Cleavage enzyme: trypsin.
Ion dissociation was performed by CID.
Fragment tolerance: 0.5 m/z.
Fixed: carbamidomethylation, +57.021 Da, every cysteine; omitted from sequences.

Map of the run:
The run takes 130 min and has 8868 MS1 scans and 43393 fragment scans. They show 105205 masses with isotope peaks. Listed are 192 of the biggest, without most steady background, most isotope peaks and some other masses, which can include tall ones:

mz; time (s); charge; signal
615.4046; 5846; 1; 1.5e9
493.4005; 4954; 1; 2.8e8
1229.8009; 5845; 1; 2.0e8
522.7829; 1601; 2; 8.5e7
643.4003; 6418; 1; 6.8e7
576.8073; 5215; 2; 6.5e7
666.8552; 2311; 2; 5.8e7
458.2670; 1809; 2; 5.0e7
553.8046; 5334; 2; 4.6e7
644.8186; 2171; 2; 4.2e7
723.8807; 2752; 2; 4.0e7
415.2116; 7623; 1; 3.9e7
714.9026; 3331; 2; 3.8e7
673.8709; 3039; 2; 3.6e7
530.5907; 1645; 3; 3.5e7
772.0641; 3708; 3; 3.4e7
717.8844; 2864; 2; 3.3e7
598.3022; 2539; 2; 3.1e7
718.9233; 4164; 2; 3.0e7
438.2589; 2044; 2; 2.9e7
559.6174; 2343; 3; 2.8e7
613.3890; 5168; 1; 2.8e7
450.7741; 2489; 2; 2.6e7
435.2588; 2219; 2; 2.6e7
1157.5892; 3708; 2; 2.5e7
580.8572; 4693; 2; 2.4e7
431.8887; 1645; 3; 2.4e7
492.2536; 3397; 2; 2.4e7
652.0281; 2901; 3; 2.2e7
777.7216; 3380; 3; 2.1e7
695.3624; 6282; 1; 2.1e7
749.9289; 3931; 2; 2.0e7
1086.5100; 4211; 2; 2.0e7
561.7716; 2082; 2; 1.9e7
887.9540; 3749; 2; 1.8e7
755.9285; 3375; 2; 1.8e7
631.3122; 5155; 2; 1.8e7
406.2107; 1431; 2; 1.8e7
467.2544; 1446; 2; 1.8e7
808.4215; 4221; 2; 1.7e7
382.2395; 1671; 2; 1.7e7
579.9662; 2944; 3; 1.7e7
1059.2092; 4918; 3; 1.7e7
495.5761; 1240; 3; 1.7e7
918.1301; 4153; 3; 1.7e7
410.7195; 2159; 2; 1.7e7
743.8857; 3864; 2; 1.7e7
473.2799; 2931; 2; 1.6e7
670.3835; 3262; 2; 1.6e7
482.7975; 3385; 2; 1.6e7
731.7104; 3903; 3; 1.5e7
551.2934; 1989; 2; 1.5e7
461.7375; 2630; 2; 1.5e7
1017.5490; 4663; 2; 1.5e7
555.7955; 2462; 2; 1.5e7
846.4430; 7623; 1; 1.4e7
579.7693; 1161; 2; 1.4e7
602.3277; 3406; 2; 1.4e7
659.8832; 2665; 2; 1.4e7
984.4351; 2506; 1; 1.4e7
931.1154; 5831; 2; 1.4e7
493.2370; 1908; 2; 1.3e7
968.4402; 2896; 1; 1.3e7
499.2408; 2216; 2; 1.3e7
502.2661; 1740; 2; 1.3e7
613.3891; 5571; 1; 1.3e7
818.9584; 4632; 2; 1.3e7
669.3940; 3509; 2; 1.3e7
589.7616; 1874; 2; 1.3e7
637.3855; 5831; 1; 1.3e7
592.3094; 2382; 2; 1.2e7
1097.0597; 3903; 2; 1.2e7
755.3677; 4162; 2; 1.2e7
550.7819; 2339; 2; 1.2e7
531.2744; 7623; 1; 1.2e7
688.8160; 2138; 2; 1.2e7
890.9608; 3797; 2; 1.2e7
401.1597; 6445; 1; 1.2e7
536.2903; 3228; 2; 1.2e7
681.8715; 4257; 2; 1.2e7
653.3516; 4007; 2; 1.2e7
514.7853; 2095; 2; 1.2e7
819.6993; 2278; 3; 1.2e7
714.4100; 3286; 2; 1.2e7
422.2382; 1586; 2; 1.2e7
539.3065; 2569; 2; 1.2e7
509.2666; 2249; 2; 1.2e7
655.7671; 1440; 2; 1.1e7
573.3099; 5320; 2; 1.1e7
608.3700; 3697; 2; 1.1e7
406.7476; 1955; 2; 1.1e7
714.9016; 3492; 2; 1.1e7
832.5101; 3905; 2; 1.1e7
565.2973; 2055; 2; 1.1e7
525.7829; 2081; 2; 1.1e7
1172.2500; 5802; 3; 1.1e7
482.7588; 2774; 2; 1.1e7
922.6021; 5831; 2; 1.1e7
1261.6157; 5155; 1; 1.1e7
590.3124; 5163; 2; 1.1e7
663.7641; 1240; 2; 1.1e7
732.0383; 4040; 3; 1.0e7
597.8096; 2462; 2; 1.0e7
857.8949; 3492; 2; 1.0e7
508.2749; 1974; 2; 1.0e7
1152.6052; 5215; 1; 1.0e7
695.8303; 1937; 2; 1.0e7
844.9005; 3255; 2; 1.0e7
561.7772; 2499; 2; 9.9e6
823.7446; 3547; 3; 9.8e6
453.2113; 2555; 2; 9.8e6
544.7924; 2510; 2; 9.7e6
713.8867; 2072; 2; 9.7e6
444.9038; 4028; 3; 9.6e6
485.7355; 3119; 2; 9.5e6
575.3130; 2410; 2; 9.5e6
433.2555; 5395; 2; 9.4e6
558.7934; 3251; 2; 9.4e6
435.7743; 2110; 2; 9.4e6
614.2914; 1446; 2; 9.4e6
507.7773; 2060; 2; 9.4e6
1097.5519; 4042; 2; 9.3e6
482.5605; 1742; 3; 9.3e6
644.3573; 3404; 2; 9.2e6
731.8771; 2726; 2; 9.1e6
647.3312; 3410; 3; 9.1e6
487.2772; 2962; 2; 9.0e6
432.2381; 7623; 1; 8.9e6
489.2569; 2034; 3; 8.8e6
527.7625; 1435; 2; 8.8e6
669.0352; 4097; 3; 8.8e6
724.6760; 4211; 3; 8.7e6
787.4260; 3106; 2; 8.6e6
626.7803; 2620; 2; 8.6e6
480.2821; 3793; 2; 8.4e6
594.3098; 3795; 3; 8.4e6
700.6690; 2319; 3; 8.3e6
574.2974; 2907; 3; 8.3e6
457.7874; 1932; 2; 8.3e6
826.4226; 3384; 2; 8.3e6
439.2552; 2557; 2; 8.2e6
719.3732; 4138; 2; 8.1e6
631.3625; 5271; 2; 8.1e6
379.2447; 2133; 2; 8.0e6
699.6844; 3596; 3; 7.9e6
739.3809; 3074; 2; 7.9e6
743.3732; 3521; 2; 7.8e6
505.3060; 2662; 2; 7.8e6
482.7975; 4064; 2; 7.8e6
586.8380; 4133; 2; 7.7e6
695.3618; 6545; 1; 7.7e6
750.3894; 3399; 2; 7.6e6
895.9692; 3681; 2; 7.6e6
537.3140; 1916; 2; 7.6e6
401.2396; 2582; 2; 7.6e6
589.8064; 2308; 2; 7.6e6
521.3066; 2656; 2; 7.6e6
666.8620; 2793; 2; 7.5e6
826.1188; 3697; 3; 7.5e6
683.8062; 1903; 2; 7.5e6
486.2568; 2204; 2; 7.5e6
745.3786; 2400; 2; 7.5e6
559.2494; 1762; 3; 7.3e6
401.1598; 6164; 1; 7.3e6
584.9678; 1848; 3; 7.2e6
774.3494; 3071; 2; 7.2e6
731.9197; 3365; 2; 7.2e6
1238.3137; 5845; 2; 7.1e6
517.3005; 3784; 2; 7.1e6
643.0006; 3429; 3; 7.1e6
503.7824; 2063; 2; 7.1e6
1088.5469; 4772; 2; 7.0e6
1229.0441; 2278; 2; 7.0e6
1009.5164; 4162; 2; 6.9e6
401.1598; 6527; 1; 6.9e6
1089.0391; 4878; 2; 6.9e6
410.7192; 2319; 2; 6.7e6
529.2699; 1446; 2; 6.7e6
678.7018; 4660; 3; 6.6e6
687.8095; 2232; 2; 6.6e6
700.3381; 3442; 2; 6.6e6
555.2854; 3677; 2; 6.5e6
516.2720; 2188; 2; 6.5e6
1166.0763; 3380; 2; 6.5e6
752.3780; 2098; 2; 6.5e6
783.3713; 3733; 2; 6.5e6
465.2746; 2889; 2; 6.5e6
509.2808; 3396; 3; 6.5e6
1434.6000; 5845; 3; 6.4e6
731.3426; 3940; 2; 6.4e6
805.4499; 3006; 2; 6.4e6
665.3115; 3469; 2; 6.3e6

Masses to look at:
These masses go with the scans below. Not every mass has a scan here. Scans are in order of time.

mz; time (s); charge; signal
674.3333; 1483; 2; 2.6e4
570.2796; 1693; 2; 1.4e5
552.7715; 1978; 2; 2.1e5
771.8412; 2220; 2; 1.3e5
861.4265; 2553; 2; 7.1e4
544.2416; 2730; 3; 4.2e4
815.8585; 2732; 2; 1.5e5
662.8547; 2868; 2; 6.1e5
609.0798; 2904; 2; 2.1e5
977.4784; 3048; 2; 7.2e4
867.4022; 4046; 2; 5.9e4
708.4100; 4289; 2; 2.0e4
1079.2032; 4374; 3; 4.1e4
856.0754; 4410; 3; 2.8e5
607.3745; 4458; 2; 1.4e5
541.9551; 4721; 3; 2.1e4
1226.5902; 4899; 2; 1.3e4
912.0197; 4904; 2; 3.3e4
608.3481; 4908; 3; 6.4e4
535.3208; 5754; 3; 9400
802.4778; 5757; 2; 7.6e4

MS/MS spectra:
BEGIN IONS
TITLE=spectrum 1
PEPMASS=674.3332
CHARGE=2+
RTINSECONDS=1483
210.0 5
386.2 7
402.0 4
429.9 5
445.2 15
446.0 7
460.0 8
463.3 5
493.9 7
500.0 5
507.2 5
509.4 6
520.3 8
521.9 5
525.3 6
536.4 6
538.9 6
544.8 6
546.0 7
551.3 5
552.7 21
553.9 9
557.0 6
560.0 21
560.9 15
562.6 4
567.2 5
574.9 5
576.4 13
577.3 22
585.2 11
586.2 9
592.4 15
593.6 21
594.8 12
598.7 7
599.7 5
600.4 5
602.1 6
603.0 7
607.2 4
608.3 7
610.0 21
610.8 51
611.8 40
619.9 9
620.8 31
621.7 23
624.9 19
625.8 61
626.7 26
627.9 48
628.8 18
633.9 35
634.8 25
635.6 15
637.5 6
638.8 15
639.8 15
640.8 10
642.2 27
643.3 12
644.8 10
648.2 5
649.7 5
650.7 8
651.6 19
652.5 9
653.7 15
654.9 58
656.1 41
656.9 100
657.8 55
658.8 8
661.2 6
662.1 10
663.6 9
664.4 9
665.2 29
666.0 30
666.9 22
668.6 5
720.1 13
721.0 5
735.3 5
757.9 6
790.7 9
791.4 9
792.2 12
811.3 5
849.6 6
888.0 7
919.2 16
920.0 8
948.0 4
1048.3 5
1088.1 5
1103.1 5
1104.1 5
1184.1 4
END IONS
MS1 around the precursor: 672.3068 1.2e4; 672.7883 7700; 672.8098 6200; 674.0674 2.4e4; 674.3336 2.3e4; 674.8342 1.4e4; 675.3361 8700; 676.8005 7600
Assignments:
- 665.2: p-H2O++
- 610.0: y11++
- 592.4: y5
- 445.2: y4
Ranked matches: {"EVAEQAQM(ox)NALK": "near certain"}

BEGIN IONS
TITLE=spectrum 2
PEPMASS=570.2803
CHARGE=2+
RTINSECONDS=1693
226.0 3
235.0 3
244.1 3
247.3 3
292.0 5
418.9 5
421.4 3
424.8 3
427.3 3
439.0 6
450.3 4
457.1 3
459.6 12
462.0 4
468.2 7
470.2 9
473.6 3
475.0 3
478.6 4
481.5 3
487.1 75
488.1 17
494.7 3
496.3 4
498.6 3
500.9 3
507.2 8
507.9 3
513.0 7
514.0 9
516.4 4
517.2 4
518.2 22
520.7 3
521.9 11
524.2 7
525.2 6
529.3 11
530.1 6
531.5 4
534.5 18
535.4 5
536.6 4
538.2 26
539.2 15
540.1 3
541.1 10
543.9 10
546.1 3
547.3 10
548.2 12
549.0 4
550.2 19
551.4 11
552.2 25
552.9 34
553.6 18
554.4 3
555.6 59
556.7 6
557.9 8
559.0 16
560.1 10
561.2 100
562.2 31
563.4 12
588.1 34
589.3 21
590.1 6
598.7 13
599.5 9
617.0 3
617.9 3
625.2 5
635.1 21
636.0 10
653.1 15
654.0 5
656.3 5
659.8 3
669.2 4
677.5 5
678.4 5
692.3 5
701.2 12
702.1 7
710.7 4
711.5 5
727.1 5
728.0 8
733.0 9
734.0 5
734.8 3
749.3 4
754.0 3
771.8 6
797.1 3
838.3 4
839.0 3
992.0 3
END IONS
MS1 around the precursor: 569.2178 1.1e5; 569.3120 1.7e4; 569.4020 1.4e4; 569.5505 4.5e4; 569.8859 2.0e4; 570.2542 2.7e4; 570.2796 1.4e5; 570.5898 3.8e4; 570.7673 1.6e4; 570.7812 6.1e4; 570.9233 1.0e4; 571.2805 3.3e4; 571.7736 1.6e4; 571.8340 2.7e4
Assignments:
- 561.2: p-H2O++
- 487.1: y4
- 588.1: y5
- 552.2: b5
- 635.1: b6-H2O
- 488.1: y4 isotope
- 653.1: b6
- 701.2: y6
- 636.0: b6-H2O isotope
- 439.0: b4
- 292.0: b3
- 654.0: b6 isotope
Ranked matches: {"FGSM(ox)LTPSQR": "near certain"}

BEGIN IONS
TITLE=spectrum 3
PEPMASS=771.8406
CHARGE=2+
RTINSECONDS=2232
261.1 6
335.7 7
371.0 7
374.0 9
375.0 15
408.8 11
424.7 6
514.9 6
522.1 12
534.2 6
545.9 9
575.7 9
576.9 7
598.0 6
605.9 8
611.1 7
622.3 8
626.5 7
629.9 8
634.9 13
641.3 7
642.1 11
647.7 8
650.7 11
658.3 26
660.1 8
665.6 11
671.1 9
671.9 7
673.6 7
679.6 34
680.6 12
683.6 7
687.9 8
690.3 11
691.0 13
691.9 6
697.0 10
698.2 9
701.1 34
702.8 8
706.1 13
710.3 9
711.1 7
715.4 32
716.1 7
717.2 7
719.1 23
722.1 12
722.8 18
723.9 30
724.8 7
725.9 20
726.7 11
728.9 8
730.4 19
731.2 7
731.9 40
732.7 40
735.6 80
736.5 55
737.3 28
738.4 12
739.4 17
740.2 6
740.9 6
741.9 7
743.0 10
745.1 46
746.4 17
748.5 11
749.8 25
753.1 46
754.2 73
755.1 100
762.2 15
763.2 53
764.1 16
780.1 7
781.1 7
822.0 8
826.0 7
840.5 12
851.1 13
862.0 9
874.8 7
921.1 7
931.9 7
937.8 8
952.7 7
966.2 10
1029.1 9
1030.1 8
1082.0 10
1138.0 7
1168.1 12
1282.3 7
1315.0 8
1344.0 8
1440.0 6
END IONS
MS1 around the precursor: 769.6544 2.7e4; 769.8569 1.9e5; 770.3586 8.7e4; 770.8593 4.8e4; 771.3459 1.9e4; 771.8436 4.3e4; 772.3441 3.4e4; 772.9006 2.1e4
Assignments:
- 763.2: p-H2O++
- 715.4: y12++
- 658.3: y11++
- 375.0: b3
- 966.2: y8
- 374.0: y3
- 261.1: y2
Ranked matches: {"LNFSDDM(ox)ESNLNK": "toss-up"}

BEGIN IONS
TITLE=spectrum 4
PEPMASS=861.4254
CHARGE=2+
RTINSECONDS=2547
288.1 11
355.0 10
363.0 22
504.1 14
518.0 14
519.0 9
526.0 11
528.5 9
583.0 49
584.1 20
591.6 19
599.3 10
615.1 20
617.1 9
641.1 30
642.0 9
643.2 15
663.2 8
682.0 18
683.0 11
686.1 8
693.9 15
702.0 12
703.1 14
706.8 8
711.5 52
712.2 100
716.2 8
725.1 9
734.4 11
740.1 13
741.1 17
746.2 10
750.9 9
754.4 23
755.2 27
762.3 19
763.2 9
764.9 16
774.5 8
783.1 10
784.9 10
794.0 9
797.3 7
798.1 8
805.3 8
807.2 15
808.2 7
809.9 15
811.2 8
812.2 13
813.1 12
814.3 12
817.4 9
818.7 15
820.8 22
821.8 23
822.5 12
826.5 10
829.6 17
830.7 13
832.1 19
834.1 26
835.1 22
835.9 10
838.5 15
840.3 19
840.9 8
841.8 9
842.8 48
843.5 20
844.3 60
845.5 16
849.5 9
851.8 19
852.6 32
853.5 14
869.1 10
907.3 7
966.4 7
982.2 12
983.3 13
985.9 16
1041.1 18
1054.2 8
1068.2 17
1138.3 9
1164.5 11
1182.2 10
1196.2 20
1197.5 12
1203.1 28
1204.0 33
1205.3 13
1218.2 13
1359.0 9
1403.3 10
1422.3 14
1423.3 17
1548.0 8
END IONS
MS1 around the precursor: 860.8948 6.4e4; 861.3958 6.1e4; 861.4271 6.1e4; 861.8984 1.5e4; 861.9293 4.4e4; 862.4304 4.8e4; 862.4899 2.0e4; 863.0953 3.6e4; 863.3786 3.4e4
Assignments:
- 712.2: y12++
- 852.6: p-H2O++
- 641.1: y5
- 504.1: y4
- 288.1: y2
- 642.0: y5 isotope
- 798.1: y14++
- 663.2: y11++
- 774.5: b14++
- 1548.0: b14
Ranked matches: {"(fo)-VATPEQAQEVHSELR": "very likely"}

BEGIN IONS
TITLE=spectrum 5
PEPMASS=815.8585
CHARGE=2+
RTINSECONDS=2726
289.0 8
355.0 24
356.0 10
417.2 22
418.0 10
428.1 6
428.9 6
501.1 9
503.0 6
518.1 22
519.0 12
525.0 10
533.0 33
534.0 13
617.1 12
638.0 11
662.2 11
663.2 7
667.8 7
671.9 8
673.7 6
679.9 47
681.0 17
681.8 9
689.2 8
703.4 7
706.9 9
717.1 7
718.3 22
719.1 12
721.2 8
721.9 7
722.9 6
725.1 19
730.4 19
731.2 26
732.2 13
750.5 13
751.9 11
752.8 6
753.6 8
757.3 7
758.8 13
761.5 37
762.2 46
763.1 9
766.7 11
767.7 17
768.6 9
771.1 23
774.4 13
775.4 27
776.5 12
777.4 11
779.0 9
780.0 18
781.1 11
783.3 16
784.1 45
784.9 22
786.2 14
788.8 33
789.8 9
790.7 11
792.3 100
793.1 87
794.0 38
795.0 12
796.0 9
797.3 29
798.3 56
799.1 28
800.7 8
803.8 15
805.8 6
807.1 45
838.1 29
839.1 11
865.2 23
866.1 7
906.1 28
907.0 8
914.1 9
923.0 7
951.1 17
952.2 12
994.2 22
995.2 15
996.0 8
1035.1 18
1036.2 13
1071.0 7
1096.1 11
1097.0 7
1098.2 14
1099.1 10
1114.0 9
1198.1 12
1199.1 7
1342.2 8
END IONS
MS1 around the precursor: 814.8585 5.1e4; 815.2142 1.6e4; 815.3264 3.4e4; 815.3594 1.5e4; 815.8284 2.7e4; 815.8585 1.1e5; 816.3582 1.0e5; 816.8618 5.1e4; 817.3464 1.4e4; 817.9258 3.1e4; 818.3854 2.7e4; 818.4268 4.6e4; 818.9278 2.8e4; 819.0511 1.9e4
Assignments:
- 793.1: y6
- 679.9: y5
- 807.1: p-H2O++
- 794.0: y6 isotope
- 533.0: y4
- 838.1: b7
- 906.1: y7
- 518.1: y8++
- 725.1: b6
- 1035.1: y8
- 681.0: y5 isotope
- 1098.2: b9
- 1036.2: y8 isotope
- 534.0: y4 isotope
- 839.1: b7 isotope
- 1099.1: b9 isotope
- 907.0: y7 isotope
- 1342.2: b11
- 289.0: y2
Ranked matches: {"AVDM(ox)YEILM(ox)DENR": "near certain"}

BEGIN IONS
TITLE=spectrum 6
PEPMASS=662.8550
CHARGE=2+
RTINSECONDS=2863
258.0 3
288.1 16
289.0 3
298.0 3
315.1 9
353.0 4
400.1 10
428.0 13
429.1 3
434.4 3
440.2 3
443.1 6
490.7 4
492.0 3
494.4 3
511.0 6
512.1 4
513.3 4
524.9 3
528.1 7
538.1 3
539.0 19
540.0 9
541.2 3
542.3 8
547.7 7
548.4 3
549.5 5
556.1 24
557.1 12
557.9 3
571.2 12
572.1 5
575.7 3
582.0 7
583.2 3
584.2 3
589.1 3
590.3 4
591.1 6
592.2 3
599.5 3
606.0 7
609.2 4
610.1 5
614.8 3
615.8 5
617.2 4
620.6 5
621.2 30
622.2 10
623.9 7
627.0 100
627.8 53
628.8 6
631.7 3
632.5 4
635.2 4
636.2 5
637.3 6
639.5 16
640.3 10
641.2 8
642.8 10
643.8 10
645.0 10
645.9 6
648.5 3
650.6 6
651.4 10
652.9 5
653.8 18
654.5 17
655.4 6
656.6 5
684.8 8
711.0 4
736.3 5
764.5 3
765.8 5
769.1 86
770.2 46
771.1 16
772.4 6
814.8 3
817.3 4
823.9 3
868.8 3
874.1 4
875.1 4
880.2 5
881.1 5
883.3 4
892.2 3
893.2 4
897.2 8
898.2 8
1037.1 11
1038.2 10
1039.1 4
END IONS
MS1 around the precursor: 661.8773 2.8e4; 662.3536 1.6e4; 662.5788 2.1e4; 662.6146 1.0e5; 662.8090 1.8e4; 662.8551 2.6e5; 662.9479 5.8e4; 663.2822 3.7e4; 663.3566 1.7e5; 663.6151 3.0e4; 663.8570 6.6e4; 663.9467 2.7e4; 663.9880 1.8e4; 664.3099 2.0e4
Assignments:
- 769.1: y7
- 770.2: y7 isotope
- 556.1: b5
- 539.0: b5-NH3
- 653.8: p-H2O++
- 288.1: y2
- 428.0: b4
- 571.2: y5
- 557.1: b5 isotope
- 400.1: a4
- 542.3: y9++
- 897.2: y8
- 528.1: a5
- 572.1: y5 isotope
- 635.2: b6-H2O
- 429.1: b4 isotope
- 538.1: b5-H2O
Ranked matches: {"IGAWQPTPADIR": "near certain"}

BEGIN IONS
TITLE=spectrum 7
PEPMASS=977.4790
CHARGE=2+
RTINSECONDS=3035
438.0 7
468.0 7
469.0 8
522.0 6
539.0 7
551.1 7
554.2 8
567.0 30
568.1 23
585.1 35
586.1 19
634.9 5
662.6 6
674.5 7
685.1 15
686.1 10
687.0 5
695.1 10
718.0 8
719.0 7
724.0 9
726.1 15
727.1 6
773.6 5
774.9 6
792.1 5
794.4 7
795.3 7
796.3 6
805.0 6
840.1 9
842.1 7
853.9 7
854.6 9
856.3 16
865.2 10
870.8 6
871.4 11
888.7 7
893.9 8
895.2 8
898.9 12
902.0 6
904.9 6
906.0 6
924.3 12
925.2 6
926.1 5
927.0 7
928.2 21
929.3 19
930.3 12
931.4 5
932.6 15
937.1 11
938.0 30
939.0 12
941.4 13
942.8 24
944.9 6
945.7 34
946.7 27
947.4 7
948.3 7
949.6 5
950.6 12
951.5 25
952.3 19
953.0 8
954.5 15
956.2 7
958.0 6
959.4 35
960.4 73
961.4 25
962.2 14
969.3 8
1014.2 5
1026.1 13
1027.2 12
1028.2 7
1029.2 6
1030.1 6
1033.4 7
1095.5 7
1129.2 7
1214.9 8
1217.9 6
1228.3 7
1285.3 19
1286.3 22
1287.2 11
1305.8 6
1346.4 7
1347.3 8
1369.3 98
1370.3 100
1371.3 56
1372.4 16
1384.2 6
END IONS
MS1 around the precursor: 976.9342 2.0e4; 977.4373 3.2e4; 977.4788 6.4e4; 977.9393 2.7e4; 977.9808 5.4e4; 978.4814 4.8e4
Assignments:
- 1370.3: y12 isotope
- 1369.3: y12
- 585.1: b5
- 567.0: b5-H2O
- 928.2: b8
- 856.3: y15++
- 685.1: y12++
- 1026.1: y9
- 695.1: y6
- 469.0: b4-NH3
- 468.0: b4-H2O
- 1346.4: b12
- 438.0: y3
- 551.1: y4
Ranked matches: {"ELENVPM(ox)VTTESGLQYK": "toss-up"}

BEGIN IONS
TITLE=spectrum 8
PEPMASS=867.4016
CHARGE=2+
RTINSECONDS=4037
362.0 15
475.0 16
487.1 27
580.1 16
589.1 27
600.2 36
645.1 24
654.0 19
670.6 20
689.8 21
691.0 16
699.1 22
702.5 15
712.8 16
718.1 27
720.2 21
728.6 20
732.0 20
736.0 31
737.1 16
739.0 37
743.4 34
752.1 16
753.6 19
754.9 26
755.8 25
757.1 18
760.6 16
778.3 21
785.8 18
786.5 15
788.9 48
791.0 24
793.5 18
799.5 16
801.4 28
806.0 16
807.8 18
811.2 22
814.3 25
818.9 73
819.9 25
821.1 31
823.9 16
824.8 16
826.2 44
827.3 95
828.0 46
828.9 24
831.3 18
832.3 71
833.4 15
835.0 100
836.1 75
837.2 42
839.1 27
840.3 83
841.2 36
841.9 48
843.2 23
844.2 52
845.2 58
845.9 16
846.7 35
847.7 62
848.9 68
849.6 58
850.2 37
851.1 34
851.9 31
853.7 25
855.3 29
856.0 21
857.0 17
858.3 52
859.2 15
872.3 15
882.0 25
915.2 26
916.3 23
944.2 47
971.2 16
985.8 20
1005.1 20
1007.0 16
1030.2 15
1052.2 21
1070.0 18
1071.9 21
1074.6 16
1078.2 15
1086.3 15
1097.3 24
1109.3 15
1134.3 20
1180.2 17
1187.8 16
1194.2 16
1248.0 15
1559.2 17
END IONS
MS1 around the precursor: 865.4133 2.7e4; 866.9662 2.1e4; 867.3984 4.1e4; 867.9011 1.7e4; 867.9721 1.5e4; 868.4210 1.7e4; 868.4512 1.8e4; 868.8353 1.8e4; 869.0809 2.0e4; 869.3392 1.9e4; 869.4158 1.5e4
Assignments:
- 858.3: p-H2O++
- 600.2: y5
- 743.4: y12++
- 801.4: b6-H2O
- 487.1: y4
- 1134.3: b9
Ranked matches: {"TM(ox)EMM(ox)YTDVIQALR": "toss-up", "TM(ox)EM(ox)MYTDVIQALR": "long shot", "TMEM(ox)M(ox)YTDVIQALR": "long shot"}
The site of the modification is ambiguous.

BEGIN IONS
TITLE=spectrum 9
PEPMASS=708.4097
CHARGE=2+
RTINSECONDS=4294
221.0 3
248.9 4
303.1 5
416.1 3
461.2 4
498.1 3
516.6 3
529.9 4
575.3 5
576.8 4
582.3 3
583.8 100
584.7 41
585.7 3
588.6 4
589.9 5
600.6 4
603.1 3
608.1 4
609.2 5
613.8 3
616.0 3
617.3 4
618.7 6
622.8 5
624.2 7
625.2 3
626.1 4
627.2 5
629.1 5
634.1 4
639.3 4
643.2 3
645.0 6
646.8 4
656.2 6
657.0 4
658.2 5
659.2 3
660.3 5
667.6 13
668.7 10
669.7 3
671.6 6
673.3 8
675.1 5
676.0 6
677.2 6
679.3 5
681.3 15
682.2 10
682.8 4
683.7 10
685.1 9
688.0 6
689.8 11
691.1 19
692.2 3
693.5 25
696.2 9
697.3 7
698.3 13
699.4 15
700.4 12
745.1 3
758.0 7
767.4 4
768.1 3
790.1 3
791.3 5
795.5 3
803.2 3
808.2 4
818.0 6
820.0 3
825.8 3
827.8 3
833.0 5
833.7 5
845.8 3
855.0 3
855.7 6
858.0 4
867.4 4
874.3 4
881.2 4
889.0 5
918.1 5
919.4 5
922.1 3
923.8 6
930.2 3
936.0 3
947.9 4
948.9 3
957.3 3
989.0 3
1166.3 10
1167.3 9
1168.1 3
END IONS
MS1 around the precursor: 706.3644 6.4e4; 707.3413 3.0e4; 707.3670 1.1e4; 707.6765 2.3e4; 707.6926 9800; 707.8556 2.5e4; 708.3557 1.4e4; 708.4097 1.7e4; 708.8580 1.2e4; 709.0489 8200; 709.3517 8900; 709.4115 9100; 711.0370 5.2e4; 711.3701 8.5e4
Assignments:
- 699.4: p-H2O++
- 696.2: b7-NH3
- 303.1: y3
- 461.2: y5
Ranked matches: {"SLALLQSLEGTVGK": "long shot"}

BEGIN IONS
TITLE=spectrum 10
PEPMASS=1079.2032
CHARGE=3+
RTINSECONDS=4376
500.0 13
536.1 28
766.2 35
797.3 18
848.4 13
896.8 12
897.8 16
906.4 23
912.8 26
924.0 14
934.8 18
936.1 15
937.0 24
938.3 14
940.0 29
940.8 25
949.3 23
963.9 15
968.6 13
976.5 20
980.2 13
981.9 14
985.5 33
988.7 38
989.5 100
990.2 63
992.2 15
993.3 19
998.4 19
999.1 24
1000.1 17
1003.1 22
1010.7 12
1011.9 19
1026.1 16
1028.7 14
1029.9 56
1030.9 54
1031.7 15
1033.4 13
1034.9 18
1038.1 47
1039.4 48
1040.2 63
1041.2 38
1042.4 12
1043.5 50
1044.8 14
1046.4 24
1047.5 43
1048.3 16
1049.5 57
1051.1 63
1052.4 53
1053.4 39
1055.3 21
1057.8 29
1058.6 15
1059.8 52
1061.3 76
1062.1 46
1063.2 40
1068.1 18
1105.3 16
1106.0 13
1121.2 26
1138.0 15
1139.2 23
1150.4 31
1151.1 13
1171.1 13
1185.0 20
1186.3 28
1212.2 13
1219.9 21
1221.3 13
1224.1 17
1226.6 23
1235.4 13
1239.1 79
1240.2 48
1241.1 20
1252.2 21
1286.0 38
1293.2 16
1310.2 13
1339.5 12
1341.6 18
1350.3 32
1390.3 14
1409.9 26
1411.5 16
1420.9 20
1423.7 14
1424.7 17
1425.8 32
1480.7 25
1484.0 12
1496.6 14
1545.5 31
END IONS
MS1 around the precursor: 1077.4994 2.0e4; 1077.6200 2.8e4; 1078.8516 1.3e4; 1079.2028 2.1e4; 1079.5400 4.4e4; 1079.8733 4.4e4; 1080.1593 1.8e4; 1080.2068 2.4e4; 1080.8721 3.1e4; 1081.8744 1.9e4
Assignments:
- 1239.1: y11
- 1051.1: y9
- 1049.5: b20++
- 1240.2: y11 isotope
- 1286.0: b25++
- 766.2: y6
- 1350.3: b26++
- 1545.5: b29++
- 1150.4: b22++
- 536.1: y4
- 1121.2: y10-NH3
- 1480.7: b28++
- 949.3: b18++
- 1105.3: y21++ or b10-H2O
- 1026.1: b9
- 936.1: y8
- 848.4: b16++
- 500.0: b5-H2O
- 1235.4: b24++
- 1221.3: y11-H2O
- 896.8: b17-H2O++
Ranked matches: {"M(ox)SAIVLEEHPGTTIVTDSVTSDGLTEFIEK": "likely", "MSAIVLEEHP(ox)GTTIVTDSVTSDGLTEFIEK": "long shot"}
The site of the modification is ambiguous.

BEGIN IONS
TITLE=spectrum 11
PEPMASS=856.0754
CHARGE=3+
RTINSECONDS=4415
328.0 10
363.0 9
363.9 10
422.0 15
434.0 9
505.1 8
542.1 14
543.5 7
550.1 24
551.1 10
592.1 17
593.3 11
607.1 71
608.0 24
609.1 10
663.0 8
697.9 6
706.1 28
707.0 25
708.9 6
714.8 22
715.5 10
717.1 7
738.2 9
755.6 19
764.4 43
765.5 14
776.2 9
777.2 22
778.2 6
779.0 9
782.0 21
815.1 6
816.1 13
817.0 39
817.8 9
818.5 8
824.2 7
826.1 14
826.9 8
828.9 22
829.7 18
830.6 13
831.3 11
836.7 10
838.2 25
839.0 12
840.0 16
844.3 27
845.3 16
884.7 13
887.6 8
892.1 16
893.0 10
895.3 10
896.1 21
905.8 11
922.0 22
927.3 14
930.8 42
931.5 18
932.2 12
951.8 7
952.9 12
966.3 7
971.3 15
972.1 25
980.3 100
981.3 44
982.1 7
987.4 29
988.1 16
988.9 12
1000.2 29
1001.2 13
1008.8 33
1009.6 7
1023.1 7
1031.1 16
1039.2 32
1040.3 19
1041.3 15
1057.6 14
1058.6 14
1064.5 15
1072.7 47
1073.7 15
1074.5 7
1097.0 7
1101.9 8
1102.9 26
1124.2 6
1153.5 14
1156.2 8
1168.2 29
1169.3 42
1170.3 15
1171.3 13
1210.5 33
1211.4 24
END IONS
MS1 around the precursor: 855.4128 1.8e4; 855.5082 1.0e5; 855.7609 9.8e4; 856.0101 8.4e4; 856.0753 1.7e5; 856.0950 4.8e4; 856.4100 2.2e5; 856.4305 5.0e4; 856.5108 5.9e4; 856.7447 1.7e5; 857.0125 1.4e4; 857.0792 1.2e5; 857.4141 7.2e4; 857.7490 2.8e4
Assignments:
- 1072.7: b19++
- 1169.3: y10
- 930.8: b17++
- 1008.8: b18++
- 1210.5: b22++ or y22++
- 1170.3: y10 isotope
- 422.0: y4
- 363.0: b4
- 1124.2: b10
Ranked matches: {"FGSALEFVWSSEGEYAVRESTSK": "toss-up"}

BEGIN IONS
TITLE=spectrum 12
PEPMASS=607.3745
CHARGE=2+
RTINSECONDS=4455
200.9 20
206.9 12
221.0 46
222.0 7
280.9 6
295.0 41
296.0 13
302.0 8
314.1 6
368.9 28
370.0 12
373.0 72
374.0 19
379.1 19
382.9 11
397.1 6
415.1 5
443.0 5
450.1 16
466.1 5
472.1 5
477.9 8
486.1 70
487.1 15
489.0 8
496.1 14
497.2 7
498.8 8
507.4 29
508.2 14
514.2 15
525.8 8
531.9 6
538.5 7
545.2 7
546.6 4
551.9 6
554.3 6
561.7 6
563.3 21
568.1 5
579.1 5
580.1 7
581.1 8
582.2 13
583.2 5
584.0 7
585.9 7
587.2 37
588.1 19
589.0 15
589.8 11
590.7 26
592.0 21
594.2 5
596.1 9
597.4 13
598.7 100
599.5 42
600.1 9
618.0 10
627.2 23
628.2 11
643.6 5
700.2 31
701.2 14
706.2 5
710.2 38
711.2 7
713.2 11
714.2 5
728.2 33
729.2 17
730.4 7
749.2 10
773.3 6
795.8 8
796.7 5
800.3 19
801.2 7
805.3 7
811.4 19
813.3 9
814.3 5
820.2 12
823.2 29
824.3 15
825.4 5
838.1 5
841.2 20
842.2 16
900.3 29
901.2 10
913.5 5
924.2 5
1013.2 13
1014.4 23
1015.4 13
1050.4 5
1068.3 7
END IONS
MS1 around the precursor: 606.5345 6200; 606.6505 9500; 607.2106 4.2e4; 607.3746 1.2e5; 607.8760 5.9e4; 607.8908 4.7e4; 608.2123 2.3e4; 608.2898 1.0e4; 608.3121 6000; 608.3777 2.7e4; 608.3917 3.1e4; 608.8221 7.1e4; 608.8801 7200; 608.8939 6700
Assignments:
- 598.7: p-H2O++
- 373.0: y3
- 486.1: y4
- 710.2: b7-H2O
- 587.2: y5
- 728.2: b7
- 700.2: y6
- 900.3: y8
- 627.2: b6
- 841.2: b8
- 200.9: b2
- 374.0: y3 isotope
- 729.2: b7 isotope
- 514.2: b5
- 487.1: y4 isotope
- 701.2: y6 isotope
- 496.1: b5-H2O
- 628.2: b6 isotope
- 901.2: y8 isotope
- 813.3: y7
- 711.2: b7-H2O isotope
- 314.1: b3
- 814.3: y7 isotope
Ranked matches: {"SLISLLTLPEK": "near certain"}

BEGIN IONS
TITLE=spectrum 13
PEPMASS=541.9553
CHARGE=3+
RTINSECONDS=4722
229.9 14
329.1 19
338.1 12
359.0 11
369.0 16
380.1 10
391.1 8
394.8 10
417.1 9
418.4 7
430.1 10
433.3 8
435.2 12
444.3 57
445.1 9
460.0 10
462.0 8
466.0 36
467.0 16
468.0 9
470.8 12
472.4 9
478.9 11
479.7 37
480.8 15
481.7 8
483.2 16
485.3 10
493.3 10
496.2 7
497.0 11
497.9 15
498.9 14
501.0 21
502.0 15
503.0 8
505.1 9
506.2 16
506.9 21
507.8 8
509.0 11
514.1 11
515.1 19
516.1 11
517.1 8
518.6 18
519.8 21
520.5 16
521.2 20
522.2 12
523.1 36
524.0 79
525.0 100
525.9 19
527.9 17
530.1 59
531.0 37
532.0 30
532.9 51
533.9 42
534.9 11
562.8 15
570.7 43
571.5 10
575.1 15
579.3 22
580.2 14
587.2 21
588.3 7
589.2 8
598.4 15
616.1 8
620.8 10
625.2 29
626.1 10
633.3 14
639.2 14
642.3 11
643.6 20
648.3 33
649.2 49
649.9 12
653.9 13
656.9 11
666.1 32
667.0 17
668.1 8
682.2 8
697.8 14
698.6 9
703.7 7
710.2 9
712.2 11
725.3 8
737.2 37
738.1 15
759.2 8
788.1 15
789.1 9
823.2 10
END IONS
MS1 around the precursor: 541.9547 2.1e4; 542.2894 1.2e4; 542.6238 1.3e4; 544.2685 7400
Assignments:
- 525.0: y9++
- 444.3: b8++
- 570.7: b11-H2O++
- 479.7: b9++
- 737.2: y6
- 466.0: y3
- 523.1: b10++
- 648.3: y11++
- 666.1: y5
- 579.3: y4
- 329.1: b3
- 667.0: y5 isotope
- 738.1: y6 isotope
- 788.1: b7
- 575.1: b5
- 229.9: b2
- 697.8: y12++
- 338.1: y2
- 789.1: b7 isotope
- 725.3: b13++
- 418.4: y7++
Ranked matches: {"DNVFVNVVASIQYR": "near certain"}

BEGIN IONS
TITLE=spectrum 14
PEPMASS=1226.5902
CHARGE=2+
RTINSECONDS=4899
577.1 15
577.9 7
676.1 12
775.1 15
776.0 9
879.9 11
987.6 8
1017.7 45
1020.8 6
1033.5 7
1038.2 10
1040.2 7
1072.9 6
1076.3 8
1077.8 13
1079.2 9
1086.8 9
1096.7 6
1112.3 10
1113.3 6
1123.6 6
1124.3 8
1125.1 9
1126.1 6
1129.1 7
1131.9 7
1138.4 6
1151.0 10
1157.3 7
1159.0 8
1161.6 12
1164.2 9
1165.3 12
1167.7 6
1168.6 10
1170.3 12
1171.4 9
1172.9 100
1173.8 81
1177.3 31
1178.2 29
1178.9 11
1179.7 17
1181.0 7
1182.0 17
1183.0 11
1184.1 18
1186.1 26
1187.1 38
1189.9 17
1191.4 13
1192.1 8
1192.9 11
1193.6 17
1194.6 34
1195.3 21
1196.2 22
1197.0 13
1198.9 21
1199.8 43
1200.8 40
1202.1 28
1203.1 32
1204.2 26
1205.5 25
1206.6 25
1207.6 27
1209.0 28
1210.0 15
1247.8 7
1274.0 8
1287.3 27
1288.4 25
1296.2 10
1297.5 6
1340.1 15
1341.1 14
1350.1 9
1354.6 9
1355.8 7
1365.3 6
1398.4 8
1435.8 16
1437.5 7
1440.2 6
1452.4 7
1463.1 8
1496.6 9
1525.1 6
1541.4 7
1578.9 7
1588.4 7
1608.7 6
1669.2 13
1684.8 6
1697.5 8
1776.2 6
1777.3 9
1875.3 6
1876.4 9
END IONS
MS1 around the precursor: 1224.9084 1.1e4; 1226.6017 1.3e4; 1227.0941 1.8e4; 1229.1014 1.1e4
Assignments:
- 1207.6: y11-H2O
- 577.1: y5
- 676.1: y6
- 1496.6: y14
- 1124.3: y10
- 1578.9: b15
- 577.9: y5 isotope
Ranked matches: {"GILEELEGDGVDTSYVVVSEEGR": "very likely"}

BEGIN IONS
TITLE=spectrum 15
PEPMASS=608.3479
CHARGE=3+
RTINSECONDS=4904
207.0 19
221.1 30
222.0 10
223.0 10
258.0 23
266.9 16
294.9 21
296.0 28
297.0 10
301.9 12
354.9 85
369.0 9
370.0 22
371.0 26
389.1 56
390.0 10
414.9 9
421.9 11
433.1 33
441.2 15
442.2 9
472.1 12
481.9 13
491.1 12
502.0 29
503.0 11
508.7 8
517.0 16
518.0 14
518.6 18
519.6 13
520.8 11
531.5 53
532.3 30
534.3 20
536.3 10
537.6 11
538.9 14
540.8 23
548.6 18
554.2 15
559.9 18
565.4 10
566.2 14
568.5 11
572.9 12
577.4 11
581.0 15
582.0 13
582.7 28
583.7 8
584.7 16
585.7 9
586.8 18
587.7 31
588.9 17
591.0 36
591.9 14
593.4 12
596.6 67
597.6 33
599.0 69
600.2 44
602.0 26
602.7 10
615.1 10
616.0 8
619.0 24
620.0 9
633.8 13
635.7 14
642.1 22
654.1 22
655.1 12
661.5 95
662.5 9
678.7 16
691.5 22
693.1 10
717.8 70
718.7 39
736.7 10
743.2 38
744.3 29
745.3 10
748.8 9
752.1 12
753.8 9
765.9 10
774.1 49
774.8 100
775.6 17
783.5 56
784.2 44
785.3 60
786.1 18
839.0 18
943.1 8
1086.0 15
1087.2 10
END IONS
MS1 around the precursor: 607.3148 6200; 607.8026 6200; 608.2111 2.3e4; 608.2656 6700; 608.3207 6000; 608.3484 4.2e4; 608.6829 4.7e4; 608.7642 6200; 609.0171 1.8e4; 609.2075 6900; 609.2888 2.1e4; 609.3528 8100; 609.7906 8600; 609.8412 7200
Assignments:
- 661.5: b14++
- 354.9: b4
- 717.8: b15++
- 783.5: y15++
- 389.1: y3
- 531.5: b12-H2O++
- 774.1: b16++
- 743.2: y6
- 502.0: y4
- 540.8: b12++
- 258.0: b3 or y2-H2O
- 839.0: b17++ or y16-H2O++
- 491.1: b11++
- 752.1: b8
- 503.0: y4 isotope
- 390.0: y3 isotope
- 615.1: y5
- 536.3: y10++
Ranked matches: {"AGEPLANVGATVQLLIEK": "near certain"}

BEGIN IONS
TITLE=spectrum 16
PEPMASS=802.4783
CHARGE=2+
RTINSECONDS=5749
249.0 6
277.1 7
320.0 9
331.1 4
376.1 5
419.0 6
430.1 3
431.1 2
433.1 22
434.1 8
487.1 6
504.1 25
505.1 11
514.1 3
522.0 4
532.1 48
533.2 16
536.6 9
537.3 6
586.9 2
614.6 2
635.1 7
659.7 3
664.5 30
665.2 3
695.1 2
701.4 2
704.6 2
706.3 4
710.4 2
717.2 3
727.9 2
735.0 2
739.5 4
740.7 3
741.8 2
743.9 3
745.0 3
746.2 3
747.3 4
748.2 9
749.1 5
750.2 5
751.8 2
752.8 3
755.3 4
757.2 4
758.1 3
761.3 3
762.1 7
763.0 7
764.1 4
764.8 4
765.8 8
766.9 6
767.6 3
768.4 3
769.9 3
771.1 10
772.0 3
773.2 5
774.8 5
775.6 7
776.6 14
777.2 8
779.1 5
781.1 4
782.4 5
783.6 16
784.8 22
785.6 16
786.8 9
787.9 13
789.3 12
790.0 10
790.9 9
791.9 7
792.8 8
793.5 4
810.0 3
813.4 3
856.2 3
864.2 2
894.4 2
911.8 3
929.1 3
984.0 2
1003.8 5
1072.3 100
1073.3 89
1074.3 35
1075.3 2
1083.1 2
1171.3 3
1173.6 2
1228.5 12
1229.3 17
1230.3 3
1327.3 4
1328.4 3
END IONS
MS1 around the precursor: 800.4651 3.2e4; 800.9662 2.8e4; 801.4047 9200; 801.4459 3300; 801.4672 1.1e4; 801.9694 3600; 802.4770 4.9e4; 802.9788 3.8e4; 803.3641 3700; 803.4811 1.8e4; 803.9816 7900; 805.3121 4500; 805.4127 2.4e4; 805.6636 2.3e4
Assignments:
- 1072.3: y9
- 532.1: b5
- 664.5: y12++
- 504.1: a5
- 433.1: b4
- 533.2: b5 isotope
- 1228.5: y11
- 536.6: y9++
- 748.2: y6
- 434.1: b4 isotope
- 635.1: y5
- 277.1: b2
- 749.1: y6 isotope
- 376.1: b3
- 757.2: b7
- 522.0: y4
- 514.1: b5-H2O
Ranked matches: {"YLVGVPQVLLDFIK": "near certain"}

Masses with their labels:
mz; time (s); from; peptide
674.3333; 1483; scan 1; EVAEQAQM(ox)NALK
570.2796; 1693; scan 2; FGSM(ox)LTPSQR
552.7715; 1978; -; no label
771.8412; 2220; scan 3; LNFSDDM(ox)ESNLNK (only a guess)
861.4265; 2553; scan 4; (fo)-VATPEQAQEVHSELR
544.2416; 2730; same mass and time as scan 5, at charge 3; AVDM(ox)YEILM(ox)DENR
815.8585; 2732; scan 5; AVDM(ox)YEILM(ox)DENR
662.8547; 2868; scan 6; IGAWQPTPADIR
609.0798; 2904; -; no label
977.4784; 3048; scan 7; ELENVPM(ox)VTTESGLQYK (only a guess)
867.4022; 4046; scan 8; TM(ox)EMM(ox)YTDVIQALR (site uncertain)
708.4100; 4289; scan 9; SLALLQSLEGTVGK (only a guess)
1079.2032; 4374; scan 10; M(ox)SAIVLEEHPGTTIVTDSVTSDGLTEFIEK (site uncertain)
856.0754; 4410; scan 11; FGSALEFVWSSEGEYAVRESTSK (uncertain)
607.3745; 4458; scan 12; SLISLLTLPEK
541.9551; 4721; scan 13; DNVFVNVVASIQYR
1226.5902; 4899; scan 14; GILEELEGDGVDTSYVVVSEEGR
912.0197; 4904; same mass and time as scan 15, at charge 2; AGEPLANVGATVQLLIEK
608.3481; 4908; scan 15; AGEPLANVGATVQLLIEK
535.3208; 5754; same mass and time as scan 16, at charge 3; YLVGVPQVLLDFIK
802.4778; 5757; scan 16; YLVGVPQVLLDFIK